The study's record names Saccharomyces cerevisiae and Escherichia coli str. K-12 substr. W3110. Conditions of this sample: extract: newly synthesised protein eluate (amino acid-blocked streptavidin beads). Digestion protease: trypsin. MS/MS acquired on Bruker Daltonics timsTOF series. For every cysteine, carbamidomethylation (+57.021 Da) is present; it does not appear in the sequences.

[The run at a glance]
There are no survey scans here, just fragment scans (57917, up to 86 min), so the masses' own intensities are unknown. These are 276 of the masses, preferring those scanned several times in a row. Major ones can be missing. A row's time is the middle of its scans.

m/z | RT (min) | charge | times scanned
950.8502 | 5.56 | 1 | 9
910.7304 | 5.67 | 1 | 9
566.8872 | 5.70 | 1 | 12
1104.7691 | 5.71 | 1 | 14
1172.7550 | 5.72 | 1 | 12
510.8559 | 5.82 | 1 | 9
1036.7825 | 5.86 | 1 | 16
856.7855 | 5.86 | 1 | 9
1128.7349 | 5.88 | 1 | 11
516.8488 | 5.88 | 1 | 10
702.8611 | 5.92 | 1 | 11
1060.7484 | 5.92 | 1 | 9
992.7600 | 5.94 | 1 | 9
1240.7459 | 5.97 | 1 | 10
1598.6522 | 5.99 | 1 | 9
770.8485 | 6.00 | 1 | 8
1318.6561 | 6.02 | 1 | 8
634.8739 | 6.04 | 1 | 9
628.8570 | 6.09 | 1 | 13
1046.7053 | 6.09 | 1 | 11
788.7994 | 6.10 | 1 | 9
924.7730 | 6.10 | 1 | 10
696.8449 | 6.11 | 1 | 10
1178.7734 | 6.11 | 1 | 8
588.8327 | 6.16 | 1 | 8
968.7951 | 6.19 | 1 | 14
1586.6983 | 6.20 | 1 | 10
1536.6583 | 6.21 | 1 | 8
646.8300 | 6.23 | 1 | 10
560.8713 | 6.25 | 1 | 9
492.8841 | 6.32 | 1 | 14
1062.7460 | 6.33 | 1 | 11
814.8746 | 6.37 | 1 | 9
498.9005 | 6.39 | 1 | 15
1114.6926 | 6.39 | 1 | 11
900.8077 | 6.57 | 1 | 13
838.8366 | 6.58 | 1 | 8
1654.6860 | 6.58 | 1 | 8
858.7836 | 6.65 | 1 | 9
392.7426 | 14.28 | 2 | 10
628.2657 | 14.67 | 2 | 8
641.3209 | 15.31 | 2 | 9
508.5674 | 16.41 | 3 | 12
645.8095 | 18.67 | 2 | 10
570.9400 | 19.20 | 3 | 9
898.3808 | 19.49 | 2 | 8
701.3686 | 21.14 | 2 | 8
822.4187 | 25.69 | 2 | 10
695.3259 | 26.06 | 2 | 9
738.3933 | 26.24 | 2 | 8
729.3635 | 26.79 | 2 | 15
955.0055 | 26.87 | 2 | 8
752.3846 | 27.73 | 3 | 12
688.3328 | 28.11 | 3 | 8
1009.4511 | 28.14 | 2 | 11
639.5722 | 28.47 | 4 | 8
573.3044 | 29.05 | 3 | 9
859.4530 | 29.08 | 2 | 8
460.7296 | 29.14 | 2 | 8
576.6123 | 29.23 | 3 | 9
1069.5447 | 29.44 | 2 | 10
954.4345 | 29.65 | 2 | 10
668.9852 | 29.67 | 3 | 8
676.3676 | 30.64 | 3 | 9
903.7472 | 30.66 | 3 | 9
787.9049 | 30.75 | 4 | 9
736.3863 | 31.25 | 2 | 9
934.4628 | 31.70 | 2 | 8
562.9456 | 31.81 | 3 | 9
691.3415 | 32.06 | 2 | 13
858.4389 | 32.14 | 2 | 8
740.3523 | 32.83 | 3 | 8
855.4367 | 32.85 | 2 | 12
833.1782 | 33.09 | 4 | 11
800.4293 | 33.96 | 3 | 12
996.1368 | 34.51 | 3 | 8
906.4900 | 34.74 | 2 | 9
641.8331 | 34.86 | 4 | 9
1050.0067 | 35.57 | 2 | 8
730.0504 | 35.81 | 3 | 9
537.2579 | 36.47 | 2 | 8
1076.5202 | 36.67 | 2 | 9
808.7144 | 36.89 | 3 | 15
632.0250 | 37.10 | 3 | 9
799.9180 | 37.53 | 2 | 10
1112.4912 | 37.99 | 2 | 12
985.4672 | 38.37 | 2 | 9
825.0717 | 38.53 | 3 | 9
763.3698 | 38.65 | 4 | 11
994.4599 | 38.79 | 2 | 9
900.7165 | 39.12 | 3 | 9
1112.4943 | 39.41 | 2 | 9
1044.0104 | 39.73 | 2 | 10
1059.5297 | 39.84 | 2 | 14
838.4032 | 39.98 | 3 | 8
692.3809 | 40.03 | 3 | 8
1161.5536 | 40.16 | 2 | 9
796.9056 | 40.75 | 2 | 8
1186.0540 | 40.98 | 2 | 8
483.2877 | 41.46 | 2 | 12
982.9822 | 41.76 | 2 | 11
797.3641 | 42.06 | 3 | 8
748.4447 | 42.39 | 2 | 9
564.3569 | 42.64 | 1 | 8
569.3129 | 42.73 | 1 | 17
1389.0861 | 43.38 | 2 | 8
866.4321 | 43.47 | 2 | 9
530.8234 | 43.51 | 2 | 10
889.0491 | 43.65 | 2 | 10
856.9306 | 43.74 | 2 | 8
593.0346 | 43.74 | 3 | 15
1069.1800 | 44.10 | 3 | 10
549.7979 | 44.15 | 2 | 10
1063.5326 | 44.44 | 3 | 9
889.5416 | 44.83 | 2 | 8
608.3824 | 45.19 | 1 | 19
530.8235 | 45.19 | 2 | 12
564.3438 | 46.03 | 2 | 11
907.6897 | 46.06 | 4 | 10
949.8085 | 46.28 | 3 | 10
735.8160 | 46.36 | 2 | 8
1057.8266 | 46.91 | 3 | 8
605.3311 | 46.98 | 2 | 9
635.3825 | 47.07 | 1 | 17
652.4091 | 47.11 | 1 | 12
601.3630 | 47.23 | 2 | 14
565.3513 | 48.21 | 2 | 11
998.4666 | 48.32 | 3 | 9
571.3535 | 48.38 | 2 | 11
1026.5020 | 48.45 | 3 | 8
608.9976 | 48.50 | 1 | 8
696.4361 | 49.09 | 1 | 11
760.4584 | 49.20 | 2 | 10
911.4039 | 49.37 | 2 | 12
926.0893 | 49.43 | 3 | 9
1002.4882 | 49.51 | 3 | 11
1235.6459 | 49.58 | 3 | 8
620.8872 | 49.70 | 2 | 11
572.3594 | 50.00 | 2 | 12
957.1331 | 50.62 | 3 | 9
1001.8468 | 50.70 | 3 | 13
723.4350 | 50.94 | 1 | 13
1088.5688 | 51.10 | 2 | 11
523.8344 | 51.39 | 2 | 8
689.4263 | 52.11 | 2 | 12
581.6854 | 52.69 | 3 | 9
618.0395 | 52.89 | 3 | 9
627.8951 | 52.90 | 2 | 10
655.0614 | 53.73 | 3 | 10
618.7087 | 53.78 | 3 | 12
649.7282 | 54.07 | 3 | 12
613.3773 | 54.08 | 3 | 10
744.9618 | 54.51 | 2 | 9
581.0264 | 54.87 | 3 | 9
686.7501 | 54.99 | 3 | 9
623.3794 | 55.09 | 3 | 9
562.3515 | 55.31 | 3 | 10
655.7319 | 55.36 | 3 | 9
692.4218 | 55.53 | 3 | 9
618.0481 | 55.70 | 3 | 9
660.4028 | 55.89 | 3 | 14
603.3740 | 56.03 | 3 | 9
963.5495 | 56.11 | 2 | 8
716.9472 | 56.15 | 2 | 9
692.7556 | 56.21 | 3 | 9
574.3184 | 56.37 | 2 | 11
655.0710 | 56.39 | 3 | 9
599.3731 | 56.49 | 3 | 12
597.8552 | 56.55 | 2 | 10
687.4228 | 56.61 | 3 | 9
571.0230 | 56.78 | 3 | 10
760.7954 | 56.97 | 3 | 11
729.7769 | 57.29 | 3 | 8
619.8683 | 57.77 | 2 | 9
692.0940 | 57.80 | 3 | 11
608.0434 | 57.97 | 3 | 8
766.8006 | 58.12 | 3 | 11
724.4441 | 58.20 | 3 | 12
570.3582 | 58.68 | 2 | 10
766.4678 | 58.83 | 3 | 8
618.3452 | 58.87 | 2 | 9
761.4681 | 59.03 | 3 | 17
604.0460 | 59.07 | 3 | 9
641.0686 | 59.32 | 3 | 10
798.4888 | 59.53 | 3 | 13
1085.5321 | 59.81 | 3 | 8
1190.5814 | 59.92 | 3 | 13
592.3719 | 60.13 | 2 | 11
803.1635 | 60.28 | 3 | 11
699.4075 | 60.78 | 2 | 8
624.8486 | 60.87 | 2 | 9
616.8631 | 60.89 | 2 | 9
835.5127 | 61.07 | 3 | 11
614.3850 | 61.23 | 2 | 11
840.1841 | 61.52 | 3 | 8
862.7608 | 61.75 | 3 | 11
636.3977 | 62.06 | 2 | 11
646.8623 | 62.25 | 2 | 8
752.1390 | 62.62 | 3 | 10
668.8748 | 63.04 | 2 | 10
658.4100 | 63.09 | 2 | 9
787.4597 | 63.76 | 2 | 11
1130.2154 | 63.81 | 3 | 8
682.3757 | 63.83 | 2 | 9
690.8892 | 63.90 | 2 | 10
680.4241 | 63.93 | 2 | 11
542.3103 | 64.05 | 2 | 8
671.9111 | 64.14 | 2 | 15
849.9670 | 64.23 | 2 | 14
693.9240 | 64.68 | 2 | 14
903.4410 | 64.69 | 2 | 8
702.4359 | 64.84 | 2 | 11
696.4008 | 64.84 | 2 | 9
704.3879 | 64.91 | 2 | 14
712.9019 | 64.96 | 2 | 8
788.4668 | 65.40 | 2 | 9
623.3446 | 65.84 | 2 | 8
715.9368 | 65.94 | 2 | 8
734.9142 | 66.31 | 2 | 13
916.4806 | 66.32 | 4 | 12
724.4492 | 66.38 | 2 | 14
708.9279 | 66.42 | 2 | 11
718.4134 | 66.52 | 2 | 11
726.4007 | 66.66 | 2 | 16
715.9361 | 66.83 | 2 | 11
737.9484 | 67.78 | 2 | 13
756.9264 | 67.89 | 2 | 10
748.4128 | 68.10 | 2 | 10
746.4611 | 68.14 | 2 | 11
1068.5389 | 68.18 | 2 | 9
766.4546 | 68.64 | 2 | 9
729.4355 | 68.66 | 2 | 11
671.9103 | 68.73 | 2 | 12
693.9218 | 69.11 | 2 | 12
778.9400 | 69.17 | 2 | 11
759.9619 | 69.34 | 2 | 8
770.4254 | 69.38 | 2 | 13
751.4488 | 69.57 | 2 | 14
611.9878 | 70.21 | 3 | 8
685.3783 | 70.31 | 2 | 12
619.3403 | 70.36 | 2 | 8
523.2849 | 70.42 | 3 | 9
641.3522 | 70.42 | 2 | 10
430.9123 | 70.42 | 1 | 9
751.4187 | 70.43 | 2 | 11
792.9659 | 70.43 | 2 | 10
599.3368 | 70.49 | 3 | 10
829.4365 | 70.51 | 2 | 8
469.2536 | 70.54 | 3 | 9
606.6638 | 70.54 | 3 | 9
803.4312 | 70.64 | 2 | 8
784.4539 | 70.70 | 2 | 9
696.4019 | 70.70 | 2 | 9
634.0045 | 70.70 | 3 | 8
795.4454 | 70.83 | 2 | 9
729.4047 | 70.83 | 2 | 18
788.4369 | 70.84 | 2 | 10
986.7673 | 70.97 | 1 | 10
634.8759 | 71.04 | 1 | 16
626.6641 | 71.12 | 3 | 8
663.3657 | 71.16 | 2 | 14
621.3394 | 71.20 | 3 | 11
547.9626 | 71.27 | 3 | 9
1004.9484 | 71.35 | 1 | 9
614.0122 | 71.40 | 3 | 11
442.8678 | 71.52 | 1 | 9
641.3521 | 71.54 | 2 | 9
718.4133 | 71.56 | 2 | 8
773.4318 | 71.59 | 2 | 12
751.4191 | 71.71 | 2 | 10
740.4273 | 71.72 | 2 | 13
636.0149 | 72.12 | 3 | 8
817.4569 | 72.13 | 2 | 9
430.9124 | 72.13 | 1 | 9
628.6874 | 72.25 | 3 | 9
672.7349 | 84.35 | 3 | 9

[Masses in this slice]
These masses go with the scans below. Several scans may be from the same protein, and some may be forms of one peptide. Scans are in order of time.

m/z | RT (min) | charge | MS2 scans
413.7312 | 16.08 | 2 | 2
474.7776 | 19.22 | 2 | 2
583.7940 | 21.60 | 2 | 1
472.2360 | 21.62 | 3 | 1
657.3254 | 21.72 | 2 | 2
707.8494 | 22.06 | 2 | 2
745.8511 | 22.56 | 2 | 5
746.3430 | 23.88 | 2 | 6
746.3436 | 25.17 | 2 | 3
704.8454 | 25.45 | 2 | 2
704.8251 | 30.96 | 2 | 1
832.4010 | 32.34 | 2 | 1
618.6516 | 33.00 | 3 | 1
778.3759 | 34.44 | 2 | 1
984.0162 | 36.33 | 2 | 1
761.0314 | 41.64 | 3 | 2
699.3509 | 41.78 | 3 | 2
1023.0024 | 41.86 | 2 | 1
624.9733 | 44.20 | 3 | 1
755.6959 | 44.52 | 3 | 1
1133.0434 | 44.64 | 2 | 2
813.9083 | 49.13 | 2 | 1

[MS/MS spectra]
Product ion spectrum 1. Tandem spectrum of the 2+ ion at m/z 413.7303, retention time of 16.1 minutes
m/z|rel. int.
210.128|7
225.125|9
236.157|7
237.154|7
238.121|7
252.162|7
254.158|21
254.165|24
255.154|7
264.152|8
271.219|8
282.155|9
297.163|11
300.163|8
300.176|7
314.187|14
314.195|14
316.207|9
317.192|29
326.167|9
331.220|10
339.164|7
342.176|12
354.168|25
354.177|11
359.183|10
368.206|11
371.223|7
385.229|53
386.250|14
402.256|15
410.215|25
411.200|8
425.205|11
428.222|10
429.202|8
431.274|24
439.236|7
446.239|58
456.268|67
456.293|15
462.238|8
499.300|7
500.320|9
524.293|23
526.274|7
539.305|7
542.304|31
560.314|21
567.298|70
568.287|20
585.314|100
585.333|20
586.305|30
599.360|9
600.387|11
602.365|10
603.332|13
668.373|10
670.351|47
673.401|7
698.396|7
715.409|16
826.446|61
Peptide candidates:
- [Gln->pyro-Glu]-QIEAARR, firm
Source protein: Large ribosomal subunit protein uL16 (rplP, P0ADY9)
Marked peaks: y2+ +RR = 331.220, y3+ +A = 402.256, y4++ +A = 237.154, y6+ +IE = 715.409, b2+ +[Gln->pyro-Glu]-QI = 225.125, b3+ +E = 354.168, b4+ +A = 425.205, y2-NH3+ = 314.195, y3-NH3+ = 385.229, y4-NH3+ = 456.268, y5-NH3+ = 585.314, y6-NH3+ = 698.396, a3+ = 326.167

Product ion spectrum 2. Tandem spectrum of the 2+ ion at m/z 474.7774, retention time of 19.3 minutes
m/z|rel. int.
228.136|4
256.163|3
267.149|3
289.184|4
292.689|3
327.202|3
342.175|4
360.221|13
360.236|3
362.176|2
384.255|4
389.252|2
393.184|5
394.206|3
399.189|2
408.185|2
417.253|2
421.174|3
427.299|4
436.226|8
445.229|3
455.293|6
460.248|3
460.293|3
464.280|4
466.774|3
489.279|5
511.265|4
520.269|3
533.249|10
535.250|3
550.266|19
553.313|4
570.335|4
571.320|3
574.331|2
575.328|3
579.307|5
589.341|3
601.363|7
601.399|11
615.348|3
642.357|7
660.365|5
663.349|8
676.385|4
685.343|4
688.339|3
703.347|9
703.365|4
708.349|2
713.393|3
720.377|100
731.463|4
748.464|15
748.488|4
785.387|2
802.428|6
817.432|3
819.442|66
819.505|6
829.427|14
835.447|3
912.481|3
Peptide candidates:
- EAFKLAAAK, firm
Source protein: Large ribosomal subunit protein uL16 (rplP, P0ADY9)
Marked peaks: y3+ +AAK = 289.184, y4+ +A = 360.221, y6+ +KL = 601.399, y7+ +F = 748.464, y8+ +A = 819.505, b6+ = 660.365, b8+ +AA = 802.428, y6-NH3++ = 292.689, b5-H2O+ = 571.320, b6-H2O+ = 642.357, b7-H2O+ = 713.393

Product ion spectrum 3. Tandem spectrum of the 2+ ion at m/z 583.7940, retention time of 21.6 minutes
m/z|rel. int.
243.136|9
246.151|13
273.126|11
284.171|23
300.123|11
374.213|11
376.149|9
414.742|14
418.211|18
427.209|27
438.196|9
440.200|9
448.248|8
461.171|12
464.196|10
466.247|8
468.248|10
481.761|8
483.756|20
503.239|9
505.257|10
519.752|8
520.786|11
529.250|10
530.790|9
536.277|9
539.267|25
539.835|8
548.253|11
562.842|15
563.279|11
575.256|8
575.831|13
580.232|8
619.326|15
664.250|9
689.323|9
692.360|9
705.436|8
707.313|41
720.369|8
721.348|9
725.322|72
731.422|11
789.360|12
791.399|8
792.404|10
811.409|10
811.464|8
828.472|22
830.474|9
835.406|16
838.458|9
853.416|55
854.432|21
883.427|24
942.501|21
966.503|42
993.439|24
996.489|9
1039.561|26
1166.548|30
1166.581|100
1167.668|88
Peptide candidates:
- AEIKDYYHK, firm
Source protein: Metal-binding protein ZinT (zinT, P76344)
Marked peaks: y2+ +HK = 284.171, y5+ +DYY = 725.322, y6+ +K = 853.416, y6++ = 427.209, y7+ +I = 966.503, y7++ = 483.756, b7+ = 883.427, y5-H2O+ = 707.313, y6-H2O+ = 835.406, y6-H2O++ = 418.211, y8-H2O++ = 539.267, p+ = 1166.581

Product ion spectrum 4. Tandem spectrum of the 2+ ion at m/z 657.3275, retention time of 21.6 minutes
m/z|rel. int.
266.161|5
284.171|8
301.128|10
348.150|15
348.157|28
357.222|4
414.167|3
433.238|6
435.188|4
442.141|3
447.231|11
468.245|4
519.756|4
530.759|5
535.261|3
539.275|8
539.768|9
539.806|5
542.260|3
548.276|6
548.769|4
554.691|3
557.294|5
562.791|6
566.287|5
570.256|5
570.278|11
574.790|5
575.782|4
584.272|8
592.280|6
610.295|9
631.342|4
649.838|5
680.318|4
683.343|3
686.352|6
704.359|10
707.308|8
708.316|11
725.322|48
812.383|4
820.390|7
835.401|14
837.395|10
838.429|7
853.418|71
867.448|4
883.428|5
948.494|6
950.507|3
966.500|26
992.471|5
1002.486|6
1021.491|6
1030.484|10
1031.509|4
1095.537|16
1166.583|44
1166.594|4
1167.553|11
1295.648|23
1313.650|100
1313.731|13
Against scan 3, this peptide measures about 147.07 Da heavier. The peaks in common include that scan's y2+, y5+, y6+ and y7+. Moved by the same mass: that scan's b7+ to 1030.484 (b8+ here).
Peptide candidates:
- FAEIKDYYHK, firm
Source protein: Metal-binding protein ZinT (zinT, P76344)
Marked peaks: y2+ +HK = 284.171, y3+ +Y = 447.231, y4+ +Y = 610.295, y5+ +D = 725.322, y6+ +K = 853.418, y7+ +I = 966.500, y8+ +E = 1095.537, y8++ = 548.276, y9+ +A = 1166.583, b3+ +FAE = 348.157, b6+ +IKD = 704.359, b8+ +YY = 1030.484, b9+ +H = 1167.553, b9++ = 584.272, y2-H2O+ = 266.161, y5-H2O+ = 707.308, y6-H2O+ = 835.401, y7-H2O+ = 948.494, y8-H2O++ = 539.275, y8-NH3++ = 539.768, y9-H2O++ = 574.790, b6-H2O+ = 686.352, a8+ = 1002.486, p+ = 1313.650, internal YH = 301.128, internal KDYY = 570.256

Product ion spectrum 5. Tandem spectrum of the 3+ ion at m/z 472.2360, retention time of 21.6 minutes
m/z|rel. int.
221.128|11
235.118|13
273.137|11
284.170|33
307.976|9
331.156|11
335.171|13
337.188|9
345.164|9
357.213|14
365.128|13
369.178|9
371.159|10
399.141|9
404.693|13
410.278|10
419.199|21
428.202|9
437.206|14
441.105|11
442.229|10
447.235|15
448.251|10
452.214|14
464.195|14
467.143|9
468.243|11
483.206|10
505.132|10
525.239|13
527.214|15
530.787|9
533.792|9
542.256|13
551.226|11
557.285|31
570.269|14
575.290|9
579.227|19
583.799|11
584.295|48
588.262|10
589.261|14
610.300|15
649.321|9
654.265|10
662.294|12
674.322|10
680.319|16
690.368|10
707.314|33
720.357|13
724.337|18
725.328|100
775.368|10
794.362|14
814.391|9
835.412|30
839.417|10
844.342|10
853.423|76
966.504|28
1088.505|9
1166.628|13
Against scan 4, this peptide measures about 101.05 Da heavier. Recurring here: that scan's y2+, y3+, y4+, y5+, y6+ and y7+.
Peptide candidates:
- TFAEIKDYYHK, firm
Source protein: Metal-binding protein ZinT (zinT, P76344)
Marked peaks: y2+ +HK = 284.170, y3+ +Y = 447.235, y4+ +Y = 610.300, y5+ +D = 725.328, y6+ +K = 853.423, y7+ +I = 966.504, y9++ +AE = 583.799, y5-H2O+ = 707.314, y6-H2O+ = 835.412, y9-NH3++ = 575.290, b6-NH3++ = 337.188, a2+ = 221.128, internal IKD = 357.213, internal YYH = 464.195

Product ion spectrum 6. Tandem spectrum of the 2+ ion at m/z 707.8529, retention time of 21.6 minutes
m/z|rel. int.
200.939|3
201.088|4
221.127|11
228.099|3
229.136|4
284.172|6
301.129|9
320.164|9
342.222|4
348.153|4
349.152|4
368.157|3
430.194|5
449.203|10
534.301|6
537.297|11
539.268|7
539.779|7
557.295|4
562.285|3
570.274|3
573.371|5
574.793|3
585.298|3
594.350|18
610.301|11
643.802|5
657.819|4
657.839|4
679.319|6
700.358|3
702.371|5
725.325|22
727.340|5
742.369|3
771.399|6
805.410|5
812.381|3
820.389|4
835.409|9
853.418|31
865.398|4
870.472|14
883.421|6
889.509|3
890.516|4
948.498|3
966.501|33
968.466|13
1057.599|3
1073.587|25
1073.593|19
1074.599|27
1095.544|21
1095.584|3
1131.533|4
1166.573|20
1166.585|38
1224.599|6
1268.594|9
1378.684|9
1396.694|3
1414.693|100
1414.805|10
The same neutral mass as scan 5, at another charge and at about the same time. The peaks in common include that scan's y2+, y4+, y5+, y6+ and y7+.
Peptide candidates:
- TFAEIKDYYHK, firm
Source protein: Metal-binding protein ZinT (zinT, P76344)
Marked peaks: y2+ +HK = 284.172, y4+ +YY = 610.301, y5+ +D = 725.325, y6+ +K = 853.418, y7+ +I = 966.501, y8+ +E = 1095.544, y9+ +A = 1166.585, b3+ +TFA = 320.164, b4+ +E = 449.203, b5+ +I = 562.285, b7+ +KD = 805.410, b8+ +Y = 968.466, b9+ +Y = 1131.533, b10+ +H = 1268.594, y6-H2O+ = 835.409, y7-H2O+ = 948.498, y8-H2O++ = 539.268, y9-H2O++ = 574.793, a2+ = 221.127, p+ = 1414.693, internal FAE = 348.153

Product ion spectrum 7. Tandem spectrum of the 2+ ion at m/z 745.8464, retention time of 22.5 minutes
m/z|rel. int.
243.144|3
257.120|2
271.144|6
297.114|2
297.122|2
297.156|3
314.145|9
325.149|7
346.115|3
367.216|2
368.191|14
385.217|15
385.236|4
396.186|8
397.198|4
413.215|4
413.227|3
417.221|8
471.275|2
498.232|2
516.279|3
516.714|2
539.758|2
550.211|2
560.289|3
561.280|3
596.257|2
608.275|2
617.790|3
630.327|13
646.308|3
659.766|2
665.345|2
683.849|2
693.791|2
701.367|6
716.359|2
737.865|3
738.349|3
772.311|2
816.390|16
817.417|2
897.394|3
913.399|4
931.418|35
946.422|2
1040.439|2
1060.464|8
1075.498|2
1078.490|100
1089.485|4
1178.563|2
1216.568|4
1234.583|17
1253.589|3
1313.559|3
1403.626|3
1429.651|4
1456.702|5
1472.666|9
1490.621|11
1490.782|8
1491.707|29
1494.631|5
Peptide candidates:
- AANGVFDDANVQNR, firm
Source protein: Metal-binding protein ZinT (zinT, P76344)
Marked peaks: y3+ +QNR = 417.221, y4+ +V = 516.279, y5+ +N = 630.327, y6+ +A = 701.367, y7+ +D = 816.390, y8+ +D = 931.418, y9+ +F = 1078.490, y9++ = 539.758, y11+ +GV = 1234.583, y11++ = 617.790, b3+ +AAN = 257.120, b4+ +G = 314.145, b5+ +V = 413.215, b6+ +F = 560.289, y8-H2O+ = 913.399, y9-H2O+ = 1060.464, y11-H2O+ = 1216.568, b4-NH3+ = 297.122, b5-NH3+ = 396.186, b8-H2O+ = 772.311, a5+ = 385.217

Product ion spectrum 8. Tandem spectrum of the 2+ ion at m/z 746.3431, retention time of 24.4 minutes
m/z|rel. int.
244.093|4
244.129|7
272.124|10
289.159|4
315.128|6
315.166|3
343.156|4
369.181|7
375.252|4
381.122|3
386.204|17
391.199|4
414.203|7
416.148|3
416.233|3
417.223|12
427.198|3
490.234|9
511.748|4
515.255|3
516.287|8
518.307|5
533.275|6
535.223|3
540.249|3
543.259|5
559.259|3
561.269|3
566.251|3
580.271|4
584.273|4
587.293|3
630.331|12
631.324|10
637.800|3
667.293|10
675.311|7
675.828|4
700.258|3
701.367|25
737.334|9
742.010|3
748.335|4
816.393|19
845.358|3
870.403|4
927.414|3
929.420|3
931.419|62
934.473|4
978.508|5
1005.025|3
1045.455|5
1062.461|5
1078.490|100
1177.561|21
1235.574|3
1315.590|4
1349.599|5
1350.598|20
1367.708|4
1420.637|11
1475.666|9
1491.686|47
Relative to scan 7, the neutral mass is about 0.99 Da heavier. The peaks in common include scan 7's y3+, y4+, y5+, y6+, y7+, y8+ and y9+. Shifted by that mass: scan 7's b5+ to 414.203, b6+ to 561.269.
Peptide candidates:
- AAN[Deamidated]GVFDDANVQNR, good
Source protein: Metal-binding protein ZinT (zinT, P76344)
Marked peaks: y2+ +NR = 289.159, y3+ +Q = 417.223, y4+ +V = 516.287, y5+ +N = 630.331, y6+ +A = 701.367, y7+ +D = 816.393, y8+ +D = 931.419, y9+ +F = 1078.490, y10+ +V = 1177.561, y12+ +N[Deamidated]G = 1349.599, y12++ = 675.311, y13+ +A = 1420.637, b4+ = 315.128, b5+ +V = 414.203, b6+ +F = 561.269, y10-H2O++ = 580.271, b6-H2O+ = 543.259, a5+ = 386.204, p-H2O++ = 737.334, p+ = 1491.686, internal AN[Deamidated]G = 244.093, internal N[Deamidated]GV = 272.124

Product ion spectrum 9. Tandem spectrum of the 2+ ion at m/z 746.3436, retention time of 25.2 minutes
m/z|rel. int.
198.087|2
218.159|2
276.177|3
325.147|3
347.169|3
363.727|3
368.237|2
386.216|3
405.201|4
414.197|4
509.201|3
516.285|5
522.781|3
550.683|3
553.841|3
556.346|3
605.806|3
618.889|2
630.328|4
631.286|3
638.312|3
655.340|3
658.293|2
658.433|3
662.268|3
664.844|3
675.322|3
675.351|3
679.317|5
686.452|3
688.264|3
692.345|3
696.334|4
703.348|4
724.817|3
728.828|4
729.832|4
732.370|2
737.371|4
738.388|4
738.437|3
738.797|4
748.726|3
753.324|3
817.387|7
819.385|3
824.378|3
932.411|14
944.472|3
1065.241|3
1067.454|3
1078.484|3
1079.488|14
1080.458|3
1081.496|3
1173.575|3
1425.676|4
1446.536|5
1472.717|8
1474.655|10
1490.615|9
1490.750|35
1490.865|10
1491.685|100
Relative to scan 7, the neutral mass is about 0.99 Da heavier. Shared peaks include that scan's y4+. Moved by the same mass: scan 7's y7+ to 817.387, y8+ to 932.411, y9+ to 1079.488.
Peptide candidates:
- AANGVFDDAN[Deamidated]VQNR, tentative
Source protein: Metal-binding protein ZinT (zinT, P76344), if the peptide is right
Marked peaks: y4+ = 516.285, y7+ +DAN[Deamidated] = 817.387, y8+ +D = 932.411, y9+ +F = 1079.488, b7+ = 675.322, b7-NH3+ = 658.293, p+ = 1491.685

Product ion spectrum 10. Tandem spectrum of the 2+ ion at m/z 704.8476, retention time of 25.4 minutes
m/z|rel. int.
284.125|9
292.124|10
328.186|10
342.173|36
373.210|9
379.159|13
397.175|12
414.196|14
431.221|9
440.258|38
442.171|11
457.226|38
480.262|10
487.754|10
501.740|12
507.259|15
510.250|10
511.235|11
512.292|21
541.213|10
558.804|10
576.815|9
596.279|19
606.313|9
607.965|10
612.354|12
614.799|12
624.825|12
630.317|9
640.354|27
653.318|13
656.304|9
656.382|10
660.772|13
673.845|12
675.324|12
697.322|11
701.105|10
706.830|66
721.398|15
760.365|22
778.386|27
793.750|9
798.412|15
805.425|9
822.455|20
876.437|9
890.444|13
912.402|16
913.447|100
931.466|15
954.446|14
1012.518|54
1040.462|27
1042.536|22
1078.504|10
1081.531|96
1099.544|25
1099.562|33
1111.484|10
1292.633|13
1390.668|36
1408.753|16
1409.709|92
Peptide candidates:
- NRGLAQGTDVSFGS, firm
Source protein: Large ribosomal subunit protein uL16 (rplP, P0ADY9)
Marked peaks: y4+ = 397.175, y11+ = 1081.531, b5+ = 512.292, b6+ +Q = 640.354, b8+ +GT = 798.412, b9+ +D = 913.447, b9++ = 457.226, b10+ +V = 1012.518, b11+ +S = 1099.544, y3-H2O+ = 292.124, y4-H2O+ = 379.159, b12-H2O++ = 614.799, a6+ = 612.354

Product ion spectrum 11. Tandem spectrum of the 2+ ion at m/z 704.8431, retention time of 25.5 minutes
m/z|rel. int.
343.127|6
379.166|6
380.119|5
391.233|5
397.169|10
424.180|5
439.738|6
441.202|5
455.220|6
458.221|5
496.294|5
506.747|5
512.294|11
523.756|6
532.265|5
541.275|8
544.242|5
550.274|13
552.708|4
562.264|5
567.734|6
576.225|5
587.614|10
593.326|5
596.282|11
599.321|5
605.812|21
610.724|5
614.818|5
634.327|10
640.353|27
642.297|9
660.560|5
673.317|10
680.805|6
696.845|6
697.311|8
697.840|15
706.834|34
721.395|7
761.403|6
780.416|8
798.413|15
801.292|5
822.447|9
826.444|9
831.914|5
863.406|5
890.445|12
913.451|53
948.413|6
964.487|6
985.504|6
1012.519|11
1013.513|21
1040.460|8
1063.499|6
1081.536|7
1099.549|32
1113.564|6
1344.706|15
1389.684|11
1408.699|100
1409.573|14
The same precursor as scan 10 and at about the same time. Shared peaks include scan 10's b5+, b6+, b8+, b9+, b10+, b11+, y4+ and y11+.
Peptide candidates:
- NRGLAQGTDVSFGS, firm
Source protein: Large ribosomal subunit protein uL16 (rplP, P0ADY9)
Marked peaks: y4+ = 397.169, y11+ = 1081.536, b5+ = 512.294, b6+ +Q = 640.353, b8+ +GT = 798.413, b9+ +D = 913.451, b10+ +V = 1012.519, b11+ +S = 1099.549, b11++ = 550.274, y4-H2O+ = 379.166, y11-H2O+ = 1063.499, b8-H2O+ = 780.416, b11-H2O++ = 541.275, b12-H2O++ = 614.818

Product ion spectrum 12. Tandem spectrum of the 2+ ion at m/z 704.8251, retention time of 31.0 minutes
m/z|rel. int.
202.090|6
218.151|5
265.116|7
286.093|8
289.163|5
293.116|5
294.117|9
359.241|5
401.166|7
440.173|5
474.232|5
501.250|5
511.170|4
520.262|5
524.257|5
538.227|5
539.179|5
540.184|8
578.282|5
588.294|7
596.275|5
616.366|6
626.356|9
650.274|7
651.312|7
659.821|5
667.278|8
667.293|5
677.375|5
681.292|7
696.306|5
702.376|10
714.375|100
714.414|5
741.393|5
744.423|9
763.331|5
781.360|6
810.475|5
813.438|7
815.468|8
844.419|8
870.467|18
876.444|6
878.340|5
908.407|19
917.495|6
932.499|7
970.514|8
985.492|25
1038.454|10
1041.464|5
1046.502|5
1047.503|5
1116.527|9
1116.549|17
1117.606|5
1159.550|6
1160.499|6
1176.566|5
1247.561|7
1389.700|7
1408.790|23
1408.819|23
Peptide candidates:
- YEMDGVPEELAR, firm
Source protein: Large ribosomal subunit protein uL16 (rplP, P0ADY9)
Marked peaks: y3+ +LAR = 359.241, y6+ +PEE = 714.375, y7+ +V = 813.438, y8+ +G = 870.467, y9+ +D = 985.492, y10+ +M = 1116.527, b2+ +YE = 293.116, b4+ +MD = 539.179, a2+ = 265.116, p-NH3++ = 696.306

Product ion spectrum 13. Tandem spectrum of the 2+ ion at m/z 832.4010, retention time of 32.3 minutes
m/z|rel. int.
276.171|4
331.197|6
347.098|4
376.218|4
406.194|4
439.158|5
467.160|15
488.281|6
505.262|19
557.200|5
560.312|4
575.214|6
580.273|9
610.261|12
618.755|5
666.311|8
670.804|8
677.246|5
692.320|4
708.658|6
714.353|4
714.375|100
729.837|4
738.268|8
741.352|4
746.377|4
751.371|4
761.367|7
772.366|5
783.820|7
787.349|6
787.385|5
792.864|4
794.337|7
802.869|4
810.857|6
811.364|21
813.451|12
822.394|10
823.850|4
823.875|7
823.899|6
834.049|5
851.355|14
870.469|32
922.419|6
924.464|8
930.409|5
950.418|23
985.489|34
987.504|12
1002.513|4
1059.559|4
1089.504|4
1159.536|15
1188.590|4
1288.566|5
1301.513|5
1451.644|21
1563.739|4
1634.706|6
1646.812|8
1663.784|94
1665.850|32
Peptide candidates: unidentified

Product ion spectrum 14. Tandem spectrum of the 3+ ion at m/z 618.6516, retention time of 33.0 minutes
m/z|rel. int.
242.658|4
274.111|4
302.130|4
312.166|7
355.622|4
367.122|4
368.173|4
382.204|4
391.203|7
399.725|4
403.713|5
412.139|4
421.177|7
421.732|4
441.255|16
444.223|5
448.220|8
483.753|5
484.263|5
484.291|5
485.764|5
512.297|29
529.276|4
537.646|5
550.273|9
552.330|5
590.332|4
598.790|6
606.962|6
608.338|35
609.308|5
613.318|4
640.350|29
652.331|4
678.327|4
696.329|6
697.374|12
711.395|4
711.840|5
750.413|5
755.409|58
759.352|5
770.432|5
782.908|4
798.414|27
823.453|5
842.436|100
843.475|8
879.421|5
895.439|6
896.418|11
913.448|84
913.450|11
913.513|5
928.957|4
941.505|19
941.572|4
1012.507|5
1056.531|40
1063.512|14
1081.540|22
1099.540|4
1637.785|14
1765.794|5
Against scan 10, this peptide measures about 445.25 Da heavier. The peaks in common include that scan's b5+, b6+, b8+, b9+, b10+ and b11+. Moved by the same mass: that scan's y4+ to 842.436 (y8+ here).
Peptide candidates:
- NRGLAQGTDVSFGSFGLK, firm
Source protein: Large ribosomal subunit protein uL16 (rplP, P0ADY9)
Marked peaks: y6+ = 608.338, y7+ +F = 755.409, y8+ +S = 842.436, y8++ = 421.732, y9+ +V = 941.505, y10+ +D = 1056.531, b4+ = 441.255, b5+ +A = 512.297, b6+ +Q = 640.350, b7+ +G = 697.374, b8+ +T = 798.414, b9+ +D = 913.448, b10+ +V = 1012.507, b11+ +S = 1099.540, b11++ = 550.273, b13++ +FG = 652.331, y6-H2O+ = 590.332, y12-H2O++ = 598.790, b6-NH3++ = 312.166, b8-NH3++ = 391.203, b9-H2O+ = 895.439, b9-NH3+ = 896.418, b9-H2O++ = 448.220, b11-H2O+ = 1081.540

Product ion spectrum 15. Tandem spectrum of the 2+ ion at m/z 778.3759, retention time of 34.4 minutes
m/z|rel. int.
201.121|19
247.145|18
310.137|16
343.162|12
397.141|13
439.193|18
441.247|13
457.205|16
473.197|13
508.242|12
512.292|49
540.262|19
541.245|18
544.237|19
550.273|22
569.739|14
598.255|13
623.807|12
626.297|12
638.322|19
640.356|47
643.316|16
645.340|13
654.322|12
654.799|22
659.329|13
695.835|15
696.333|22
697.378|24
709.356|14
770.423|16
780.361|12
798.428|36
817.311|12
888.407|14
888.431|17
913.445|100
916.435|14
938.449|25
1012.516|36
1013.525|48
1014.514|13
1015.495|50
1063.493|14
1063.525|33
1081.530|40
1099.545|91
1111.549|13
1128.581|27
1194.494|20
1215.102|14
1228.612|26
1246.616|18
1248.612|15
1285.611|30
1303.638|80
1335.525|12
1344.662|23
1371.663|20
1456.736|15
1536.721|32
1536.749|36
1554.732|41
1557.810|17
Compared with scan 10, this peptide measures about 147.06 Da heavier. Shared peaks include scan 10's b5+, b6+, b8+, b9+, b10+ and b11+. Moved by the same mass: scan 10's y4+ to 544.237 (y5+ here).
Peptide candidates:
- NRGLAQGTDVSFGSF, firm
Source protein: Large ribosomal subunit protein uL16 (rplP, P0ADY9)
Marked peaks: y3+ +GSF = 310.137, y4+ +F = 457.205, y5+ +S = 544.237, y6+ +V = 643.316, y13+ = 1285.611, b5+ = 512.292, b6+ +Q = 640.356, b7+ +G = 697.378, b8+ +T = 798.428, b9+ +D = 913.445, b10+ +V = 1012.516, b11+ +S = 1099.545, b11++ = 550.273, b12+ +F = 1246.616, b12++ = 623.807, b13+ +G = 1303.638, b14++ +S = 695.835, y4-H2O+ = 439.193, b11-H2O+ = 1081.530, b12-H2O+ = 1228.612, a8+ = 770.423, b14++ iso1 = 696.333

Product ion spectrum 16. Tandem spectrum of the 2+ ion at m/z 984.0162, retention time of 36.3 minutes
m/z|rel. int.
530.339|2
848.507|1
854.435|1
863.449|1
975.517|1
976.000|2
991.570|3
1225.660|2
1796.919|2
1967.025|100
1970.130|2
Peptide candidates:
- GLAQGTDVSFGSFGLKAVGR, good
Source protein: Large ribosomal subunit protein uL16 (rplP, P0ADY9)
Marked peaks: y5+ = 530.339, y10+ = 991.570, y12+ +SF = 1225.660, y17++ = 863.449, y18+ +A = 1796.919, y17-H2O++ = 854.435, p-NH3++ = 975.517, p+ = 1967.025

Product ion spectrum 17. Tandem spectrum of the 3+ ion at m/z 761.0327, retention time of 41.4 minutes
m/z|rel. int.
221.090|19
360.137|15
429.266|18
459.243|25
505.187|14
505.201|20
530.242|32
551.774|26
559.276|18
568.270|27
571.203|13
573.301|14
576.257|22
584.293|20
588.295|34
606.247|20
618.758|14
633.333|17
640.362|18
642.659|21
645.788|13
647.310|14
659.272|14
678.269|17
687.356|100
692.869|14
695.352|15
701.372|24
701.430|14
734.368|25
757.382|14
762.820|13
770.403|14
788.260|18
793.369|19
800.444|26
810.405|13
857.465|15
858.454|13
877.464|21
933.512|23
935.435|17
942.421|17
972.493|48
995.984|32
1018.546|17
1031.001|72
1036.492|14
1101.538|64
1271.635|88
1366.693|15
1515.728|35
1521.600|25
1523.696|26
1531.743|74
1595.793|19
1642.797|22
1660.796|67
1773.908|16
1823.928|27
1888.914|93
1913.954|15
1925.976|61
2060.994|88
Peptide candidates:
- GYATDIEM[Oxidation]IGIEDGIVEFHR, firm
Source protein: Metal-binding protein ZinT (zinT, P76344)
Marked peaks: y3+ +FHR = 459.243, y4+ +E = 588.295, y5+ +V = 687.356, y6+ +I = 800.444, y7+ +G = 857.465, y8+ +D = 972.493, y9+ +E = 1101.538, y11+ +GI = 1271.635, y12++ +I = 692.869, y13+ +M[Oxidation] = 1531.743, y14+ +E = 1660.796, y15+ +I = 1773.908, y16+ +D = 1888.914, y18+ +AT = 2060.994, y18++ = 1031.001, b2+ +GY = 221.090, y12-H2O+ = 1366.693, y13-H2O++ = 757.382, y14-H2O+ = 1642.797

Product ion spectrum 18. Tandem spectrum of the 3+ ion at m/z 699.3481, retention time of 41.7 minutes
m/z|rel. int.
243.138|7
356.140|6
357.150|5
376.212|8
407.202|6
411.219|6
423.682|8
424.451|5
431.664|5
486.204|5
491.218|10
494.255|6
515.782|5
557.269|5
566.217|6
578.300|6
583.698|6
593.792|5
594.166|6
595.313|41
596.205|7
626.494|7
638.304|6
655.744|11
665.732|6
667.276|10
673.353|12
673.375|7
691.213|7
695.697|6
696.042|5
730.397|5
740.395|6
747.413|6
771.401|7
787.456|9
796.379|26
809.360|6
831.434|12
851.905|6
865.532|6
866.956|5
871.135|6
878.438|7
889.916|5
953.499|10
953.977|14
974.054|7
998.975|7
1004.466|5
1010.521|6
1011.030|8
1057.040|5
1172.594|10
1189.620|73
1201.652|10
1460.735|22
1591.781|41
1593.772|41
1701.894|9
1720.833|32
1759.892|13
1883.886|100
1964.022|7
Peptide candidates:
- VLYEMDGVPEELAREAFK, firm
Source protein: Large ribosomal subunit protein uL16 (rplP, P0ADY9)
Marked peaks: y4+ = 494.255, y10+ = 1189.620, y10++ = 595.313, y12++ +GV = 673.353, y13+ +D = 1460.735, y14+ +M = 1591.781, y14++ = 796.379, y15+ +E = 1720.833, y16+ +Y = 1883.886, y17++ +L = 998.975, b9+ = 1004.466, y10-NH3+ = 1172.594, y15-H2O++ = 851.905

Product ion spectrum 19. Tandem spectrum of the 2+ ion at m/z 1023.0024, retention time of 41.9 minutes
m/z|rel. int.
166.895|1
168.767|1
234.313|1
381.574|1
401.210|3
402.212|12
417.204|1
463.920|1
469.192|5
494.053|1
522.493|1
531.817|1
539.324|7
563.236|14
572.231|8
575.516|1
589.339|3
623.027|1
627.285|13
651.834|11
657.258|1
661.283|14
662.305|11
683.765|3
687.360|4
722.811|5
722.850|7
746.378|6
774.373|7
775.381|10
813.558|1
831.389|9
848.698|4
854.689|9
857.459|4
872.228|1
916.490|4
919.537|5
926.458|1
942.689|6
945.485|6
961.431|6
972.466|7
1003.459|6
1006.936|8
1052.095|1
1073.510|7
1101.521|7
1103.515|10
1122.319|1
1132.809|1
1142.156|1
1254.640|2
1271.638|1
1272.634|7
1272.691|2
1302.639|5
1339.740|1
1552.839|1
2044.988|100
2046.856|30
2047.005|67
Relative to scan 17, the neutral mass is about 236.09 Da lighter. Recurring here: scan 17's y5+, y7+, y9+ and y11+.
Peptide candidates:
- ATDIEMIGIEDGIVEFHR, fair
Source protein: Metal-binding protein ZinT (zinT, P76344), if the peptide is right
Marked peaks: y5+ = 687.360, y7+ +GI = 857.459, y9+ +ED = 1101.521, y11+ +GI = 1271.638, b4+ = 401.210, b6+ +EM = 661.283, b7+ +I = 774.373, b8+ +G = 831.389, b10+ +IE = 1073.510, b9-H2O+ = 926.458, a7+ = 746.378, p+ = 2044.988

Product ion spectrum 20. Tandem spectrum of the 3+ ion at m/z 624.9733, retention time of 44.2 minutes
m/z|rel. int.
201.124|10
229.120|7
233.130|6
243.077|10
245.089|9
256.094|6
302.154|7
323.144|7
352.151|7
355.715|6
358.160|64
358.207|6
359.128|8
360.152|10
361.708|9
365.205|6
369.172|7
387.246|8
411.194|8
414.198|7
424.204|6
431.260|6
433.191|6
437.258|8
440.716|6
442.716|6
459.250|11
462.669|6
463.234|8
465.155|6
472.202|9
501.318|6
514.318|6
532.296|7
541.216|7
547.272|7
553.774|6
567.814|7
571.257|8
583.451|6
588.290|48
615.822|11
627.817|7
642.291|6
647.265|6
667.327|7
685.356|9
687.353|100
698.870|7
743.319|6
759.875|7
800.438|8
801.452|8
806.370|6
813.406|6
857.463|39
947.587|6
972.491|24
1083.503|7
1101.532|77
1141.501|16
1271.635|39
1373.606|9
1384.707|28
Relative to scan 17, this peptide measures about 408.18 Da lighter. The peaks in common include that scan's y3+, y4+, y5+, y6+, y7+, y8+, y9+ and y11+.
Peptide candidates:
- DIEMIGIEDGIVEFHR, firm
Source protein: Metal-binding protein ZinT (zinT, P76344)
Marked peaks: y3+ +FHR = 459.250, y4+ +E = 588.290, y5+ +V = 687.353, y6+ +I = 800.438, y7+ +G = 857.463, y8+ +D = 972.491, y9+ +E = 1101.532, y11+ +GI = 1271.635, y12+ +I = 1384.707, b2+ +DI = 229.120, b3+ +E = 358.160, y4-NH3+ = 571.257, y9-H2O+ = 1083.503, y11-NH3++ = 627.817, a2+ = 201.124, internal MIG = 302.154

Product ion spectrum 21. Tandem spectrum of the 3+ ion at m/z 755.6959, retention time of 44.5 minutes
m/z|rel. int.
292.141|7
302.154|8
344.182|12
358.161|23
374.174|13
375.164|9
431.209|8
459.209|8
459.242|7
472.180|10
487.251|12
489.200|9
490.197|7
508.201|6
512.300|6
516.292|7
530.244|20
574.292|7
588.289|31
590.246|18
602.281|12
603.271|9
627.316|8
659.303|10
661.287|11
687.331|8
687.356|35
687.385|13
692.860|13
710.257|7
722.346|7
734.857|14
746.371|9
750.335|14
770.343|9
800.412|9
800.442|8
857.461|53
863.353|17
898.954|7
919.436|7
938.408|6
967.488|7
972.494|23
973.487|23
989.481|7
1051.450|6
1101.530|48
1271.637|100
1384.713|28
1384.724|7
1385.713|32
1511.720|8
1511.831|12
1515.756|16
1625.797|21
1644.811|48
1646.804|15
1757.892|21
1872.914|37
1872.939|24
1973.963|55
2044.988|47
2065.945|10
Against scan 17, the neutral mass is about 16.01 Da lighter. Recurring here: that scan's y4+, y5+, y6+, y7+, y8+, y9+, y11+ and y12++. Moved by the same mass: scan 17's y13+ to 1515.756, y14+ to 1644.811, y15+ to 1757.892, y16+ to 1872.914, y18+ to 2044.988.
Peptide candidates:
- GYATDIEMIGIEDGIVEFHR, firm
Source protein: Metal-binding protein ZinT (zinT, P76344)
Marked peaks: y3+ +FHR = 459.242, y4+ +E = 588.289, y5+ +V = 687.356, y5++ = 344.182, y6+ +I = 800.442, y7+ +G = 857.461, y8+ +D = 972.494, y9+ +E = 1101.530, y11+ +GI = 1271.637, y12+ +I = 1384.724, y12++ = 692.860, y13+ +M = 1515.756, y14+ +E = 1644.811, y15+ +I = 1757.892, y16+ +D = 1872.914, y17+ +T = 1973.963, y18+ +A = 2044.988, b5+ = 508.201, b7+ +IE = 750.335, y11-H2O++ = 627.316, b4-H2O+ = 375.164, b5-H2O+ = 490.197, b6-H2O+ = 603.271, b8-H2O+ = 863.353, internal MIG = 302.154, internal DIE = 358.161, internal IEM = 374.174, internal TDIE = 459.209, internal DIEM = 489.200

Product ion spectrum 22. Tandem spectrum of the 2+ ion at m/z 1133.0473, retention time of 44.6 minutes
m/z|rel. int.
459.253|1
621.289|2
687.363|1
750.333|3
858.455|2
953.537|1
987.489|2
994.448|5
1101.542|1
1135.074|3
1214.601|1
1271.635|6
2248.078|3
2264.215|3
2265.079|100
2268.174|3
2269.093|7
Same neutral mass as scan 21, in a different charge state and at about the same time. The peaks in common include that scan's b7+, y3+, y5+, y9+ and y11+.
Peptide candidates:
- GYATDIEMIGIEDGIVEFHR, good
Source protein: Metal-binding protein ZinT (zinT, P76344)
Marked peaks: y3+ +FHR = 459.253, y5+ +VE = 687.363, y9+ = 1101.542, y10+ +I = 1214.601, y11+ +G = 1271.635, y17++ = 987.489, b6+ = 621.289, b7+ +E = 750.333, b9+ +MI = 994.448

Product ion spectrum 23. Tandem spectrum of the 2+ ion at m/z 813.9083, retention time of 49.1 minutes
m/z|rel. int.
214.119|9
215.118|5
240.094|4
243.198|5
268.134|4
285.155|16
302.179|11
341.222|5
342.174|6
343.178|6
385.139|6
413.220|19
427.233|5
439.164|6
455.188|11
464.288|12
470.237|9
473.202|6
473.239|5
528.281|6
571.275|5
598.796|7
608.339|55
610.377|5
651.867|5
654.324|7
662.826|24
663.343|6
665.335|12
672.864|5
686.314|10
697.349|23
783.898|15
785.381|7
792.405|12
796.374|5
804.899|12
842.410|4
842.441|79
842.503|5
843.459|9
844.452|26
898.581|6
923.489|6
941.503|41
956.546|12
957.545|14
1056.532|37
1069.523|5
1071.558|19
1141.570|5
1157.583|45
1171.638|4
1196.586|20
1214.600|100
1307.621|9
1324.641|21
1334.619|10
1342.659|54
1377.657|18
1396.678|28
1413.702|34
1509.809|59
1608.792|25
Compared with scan 14, this peptide measures about 227.13 Da lighter. The peaks in common include that scan's y6+, y8+, y9+ and y10+. Moved by the same mass: scan 14's b4+ to 214.119 (b2+ here), b6+ to 413.220 (b4+ here), b7+ to 470.237 (b5+ here), b8+ to 571.275 (b6+ here), b9+ to 686.314 (b7+ here).
Peptide candidates:
- [Carbamyl]-GLAQGTDVSFGSFGLK, fair
Source protein: Large ribosomal subunit protein uL16 (rplP, P0ADY9), if the peptide is right
Marked peaks: y4+ = 464.288, y6+ +GS = 608.339, y8+ +SF = 842.441, y9+ +V = 941.503, y10+ +D = 1056.532, y11+ +T = 1157.583, y12+ +G = 1214.600, y13+ +Q = 1342.659, y14+ +A = 1413.702, b2+ +[Carbamyl]-GL = 214.119, b3+ +A = 285.155, b4+ +Q = 413.220, b5+ +G = 470.237, b6+ +T = 571.275, b7+ +D = 686.314, b8+ +V = 785.381, y9-H2O+ = 923.489, y12-H2O+ = 1196.586, y12-H2O++ = 598.796, y13-H2O+ = 1324.641, y13-H2O++ = 662.826, y14-NH3+ = 1396.678, p-H2O++ = 804.899

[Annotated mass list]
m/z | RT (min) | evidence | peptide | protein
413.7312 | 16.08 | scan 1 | [Gln->pyro-Glu]-QIEAARR | rplP
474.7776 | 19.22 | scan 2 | EAFKLAAAK | rplP
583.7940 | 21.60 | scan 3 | AEIKDYYHK | zinT
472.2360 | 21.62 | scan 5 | TFAEIKDYYHK | zinT
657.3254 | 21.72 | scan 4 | FAEIKDYYHK | zinT
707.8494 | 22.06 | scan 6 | TFAEIKDYYHK | zinT
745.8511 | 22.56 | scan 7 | AANGVFDDANVQNR | zinT
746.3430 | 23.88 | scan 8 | AAN[Deamidated]GVFDDANVQNR | zinT
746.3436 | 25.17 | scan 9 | AANGVFDDAN[Deamidated]VQNR (uncertain) | zinT, if the peptide is right
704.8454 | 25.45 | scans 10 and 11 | NRGLAQGTDVSFGS | rplP
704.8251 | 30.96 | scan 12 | YEMDGVPEELAR | rplP
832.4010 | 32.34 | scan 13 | unlabelled | -
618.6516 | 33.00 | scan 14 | NRGLAQGTDVSFGSFGLK | rplP
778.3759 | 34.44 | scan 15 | NRGLAQGTDVSFGSF | rplP
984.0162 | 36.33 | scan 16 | GLAQGTDVSFGSFGLKAVGR | rplP
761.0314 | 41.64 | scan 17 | GYATDIEM[Oxidation]IGIEDGIVEFHR | zinT
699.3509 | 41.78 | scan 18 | VLYEMDGVPEELAREAFK | rplP
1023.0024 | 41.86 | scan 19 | ATDIEMIGIEDGIVEFHR (uncertain) | zinT, if the peptide is right
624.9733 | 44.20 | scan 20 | DIEMIGIEDGIVEFHR | zinT
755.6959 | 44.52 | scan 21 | GYATDIEMIGIEDGIVEFHR | zinT
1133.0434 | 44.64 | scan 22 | GYATDIEMIGIEDGIVEFHR | zinT
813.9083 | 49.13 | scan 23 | [Carbamyl]-GLAQGTDVSFGSFGLK (uncertain) | rplP, if the peptide is right

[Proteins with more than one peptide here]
- Scans 1, 2, 10, 11, 12, 14, 15, 16 and 18: 8 peptides of Large ribosomal subunit protein uL16 (rplP, P0ADY9). These scans cover residues 17-38, 45-51 and 101-123 of its 136 residues. Scan 23 may belong here too.
- Scans 3, 4, 5, 6, 7, 8, 17, 20, 21 and 22: 6 peptides of Metal-binding protein ZinT (zinT, P76344). These scans cover residues 40-53 and 89-119 of its 216 residues. Scans 9 and 19 may belong here too.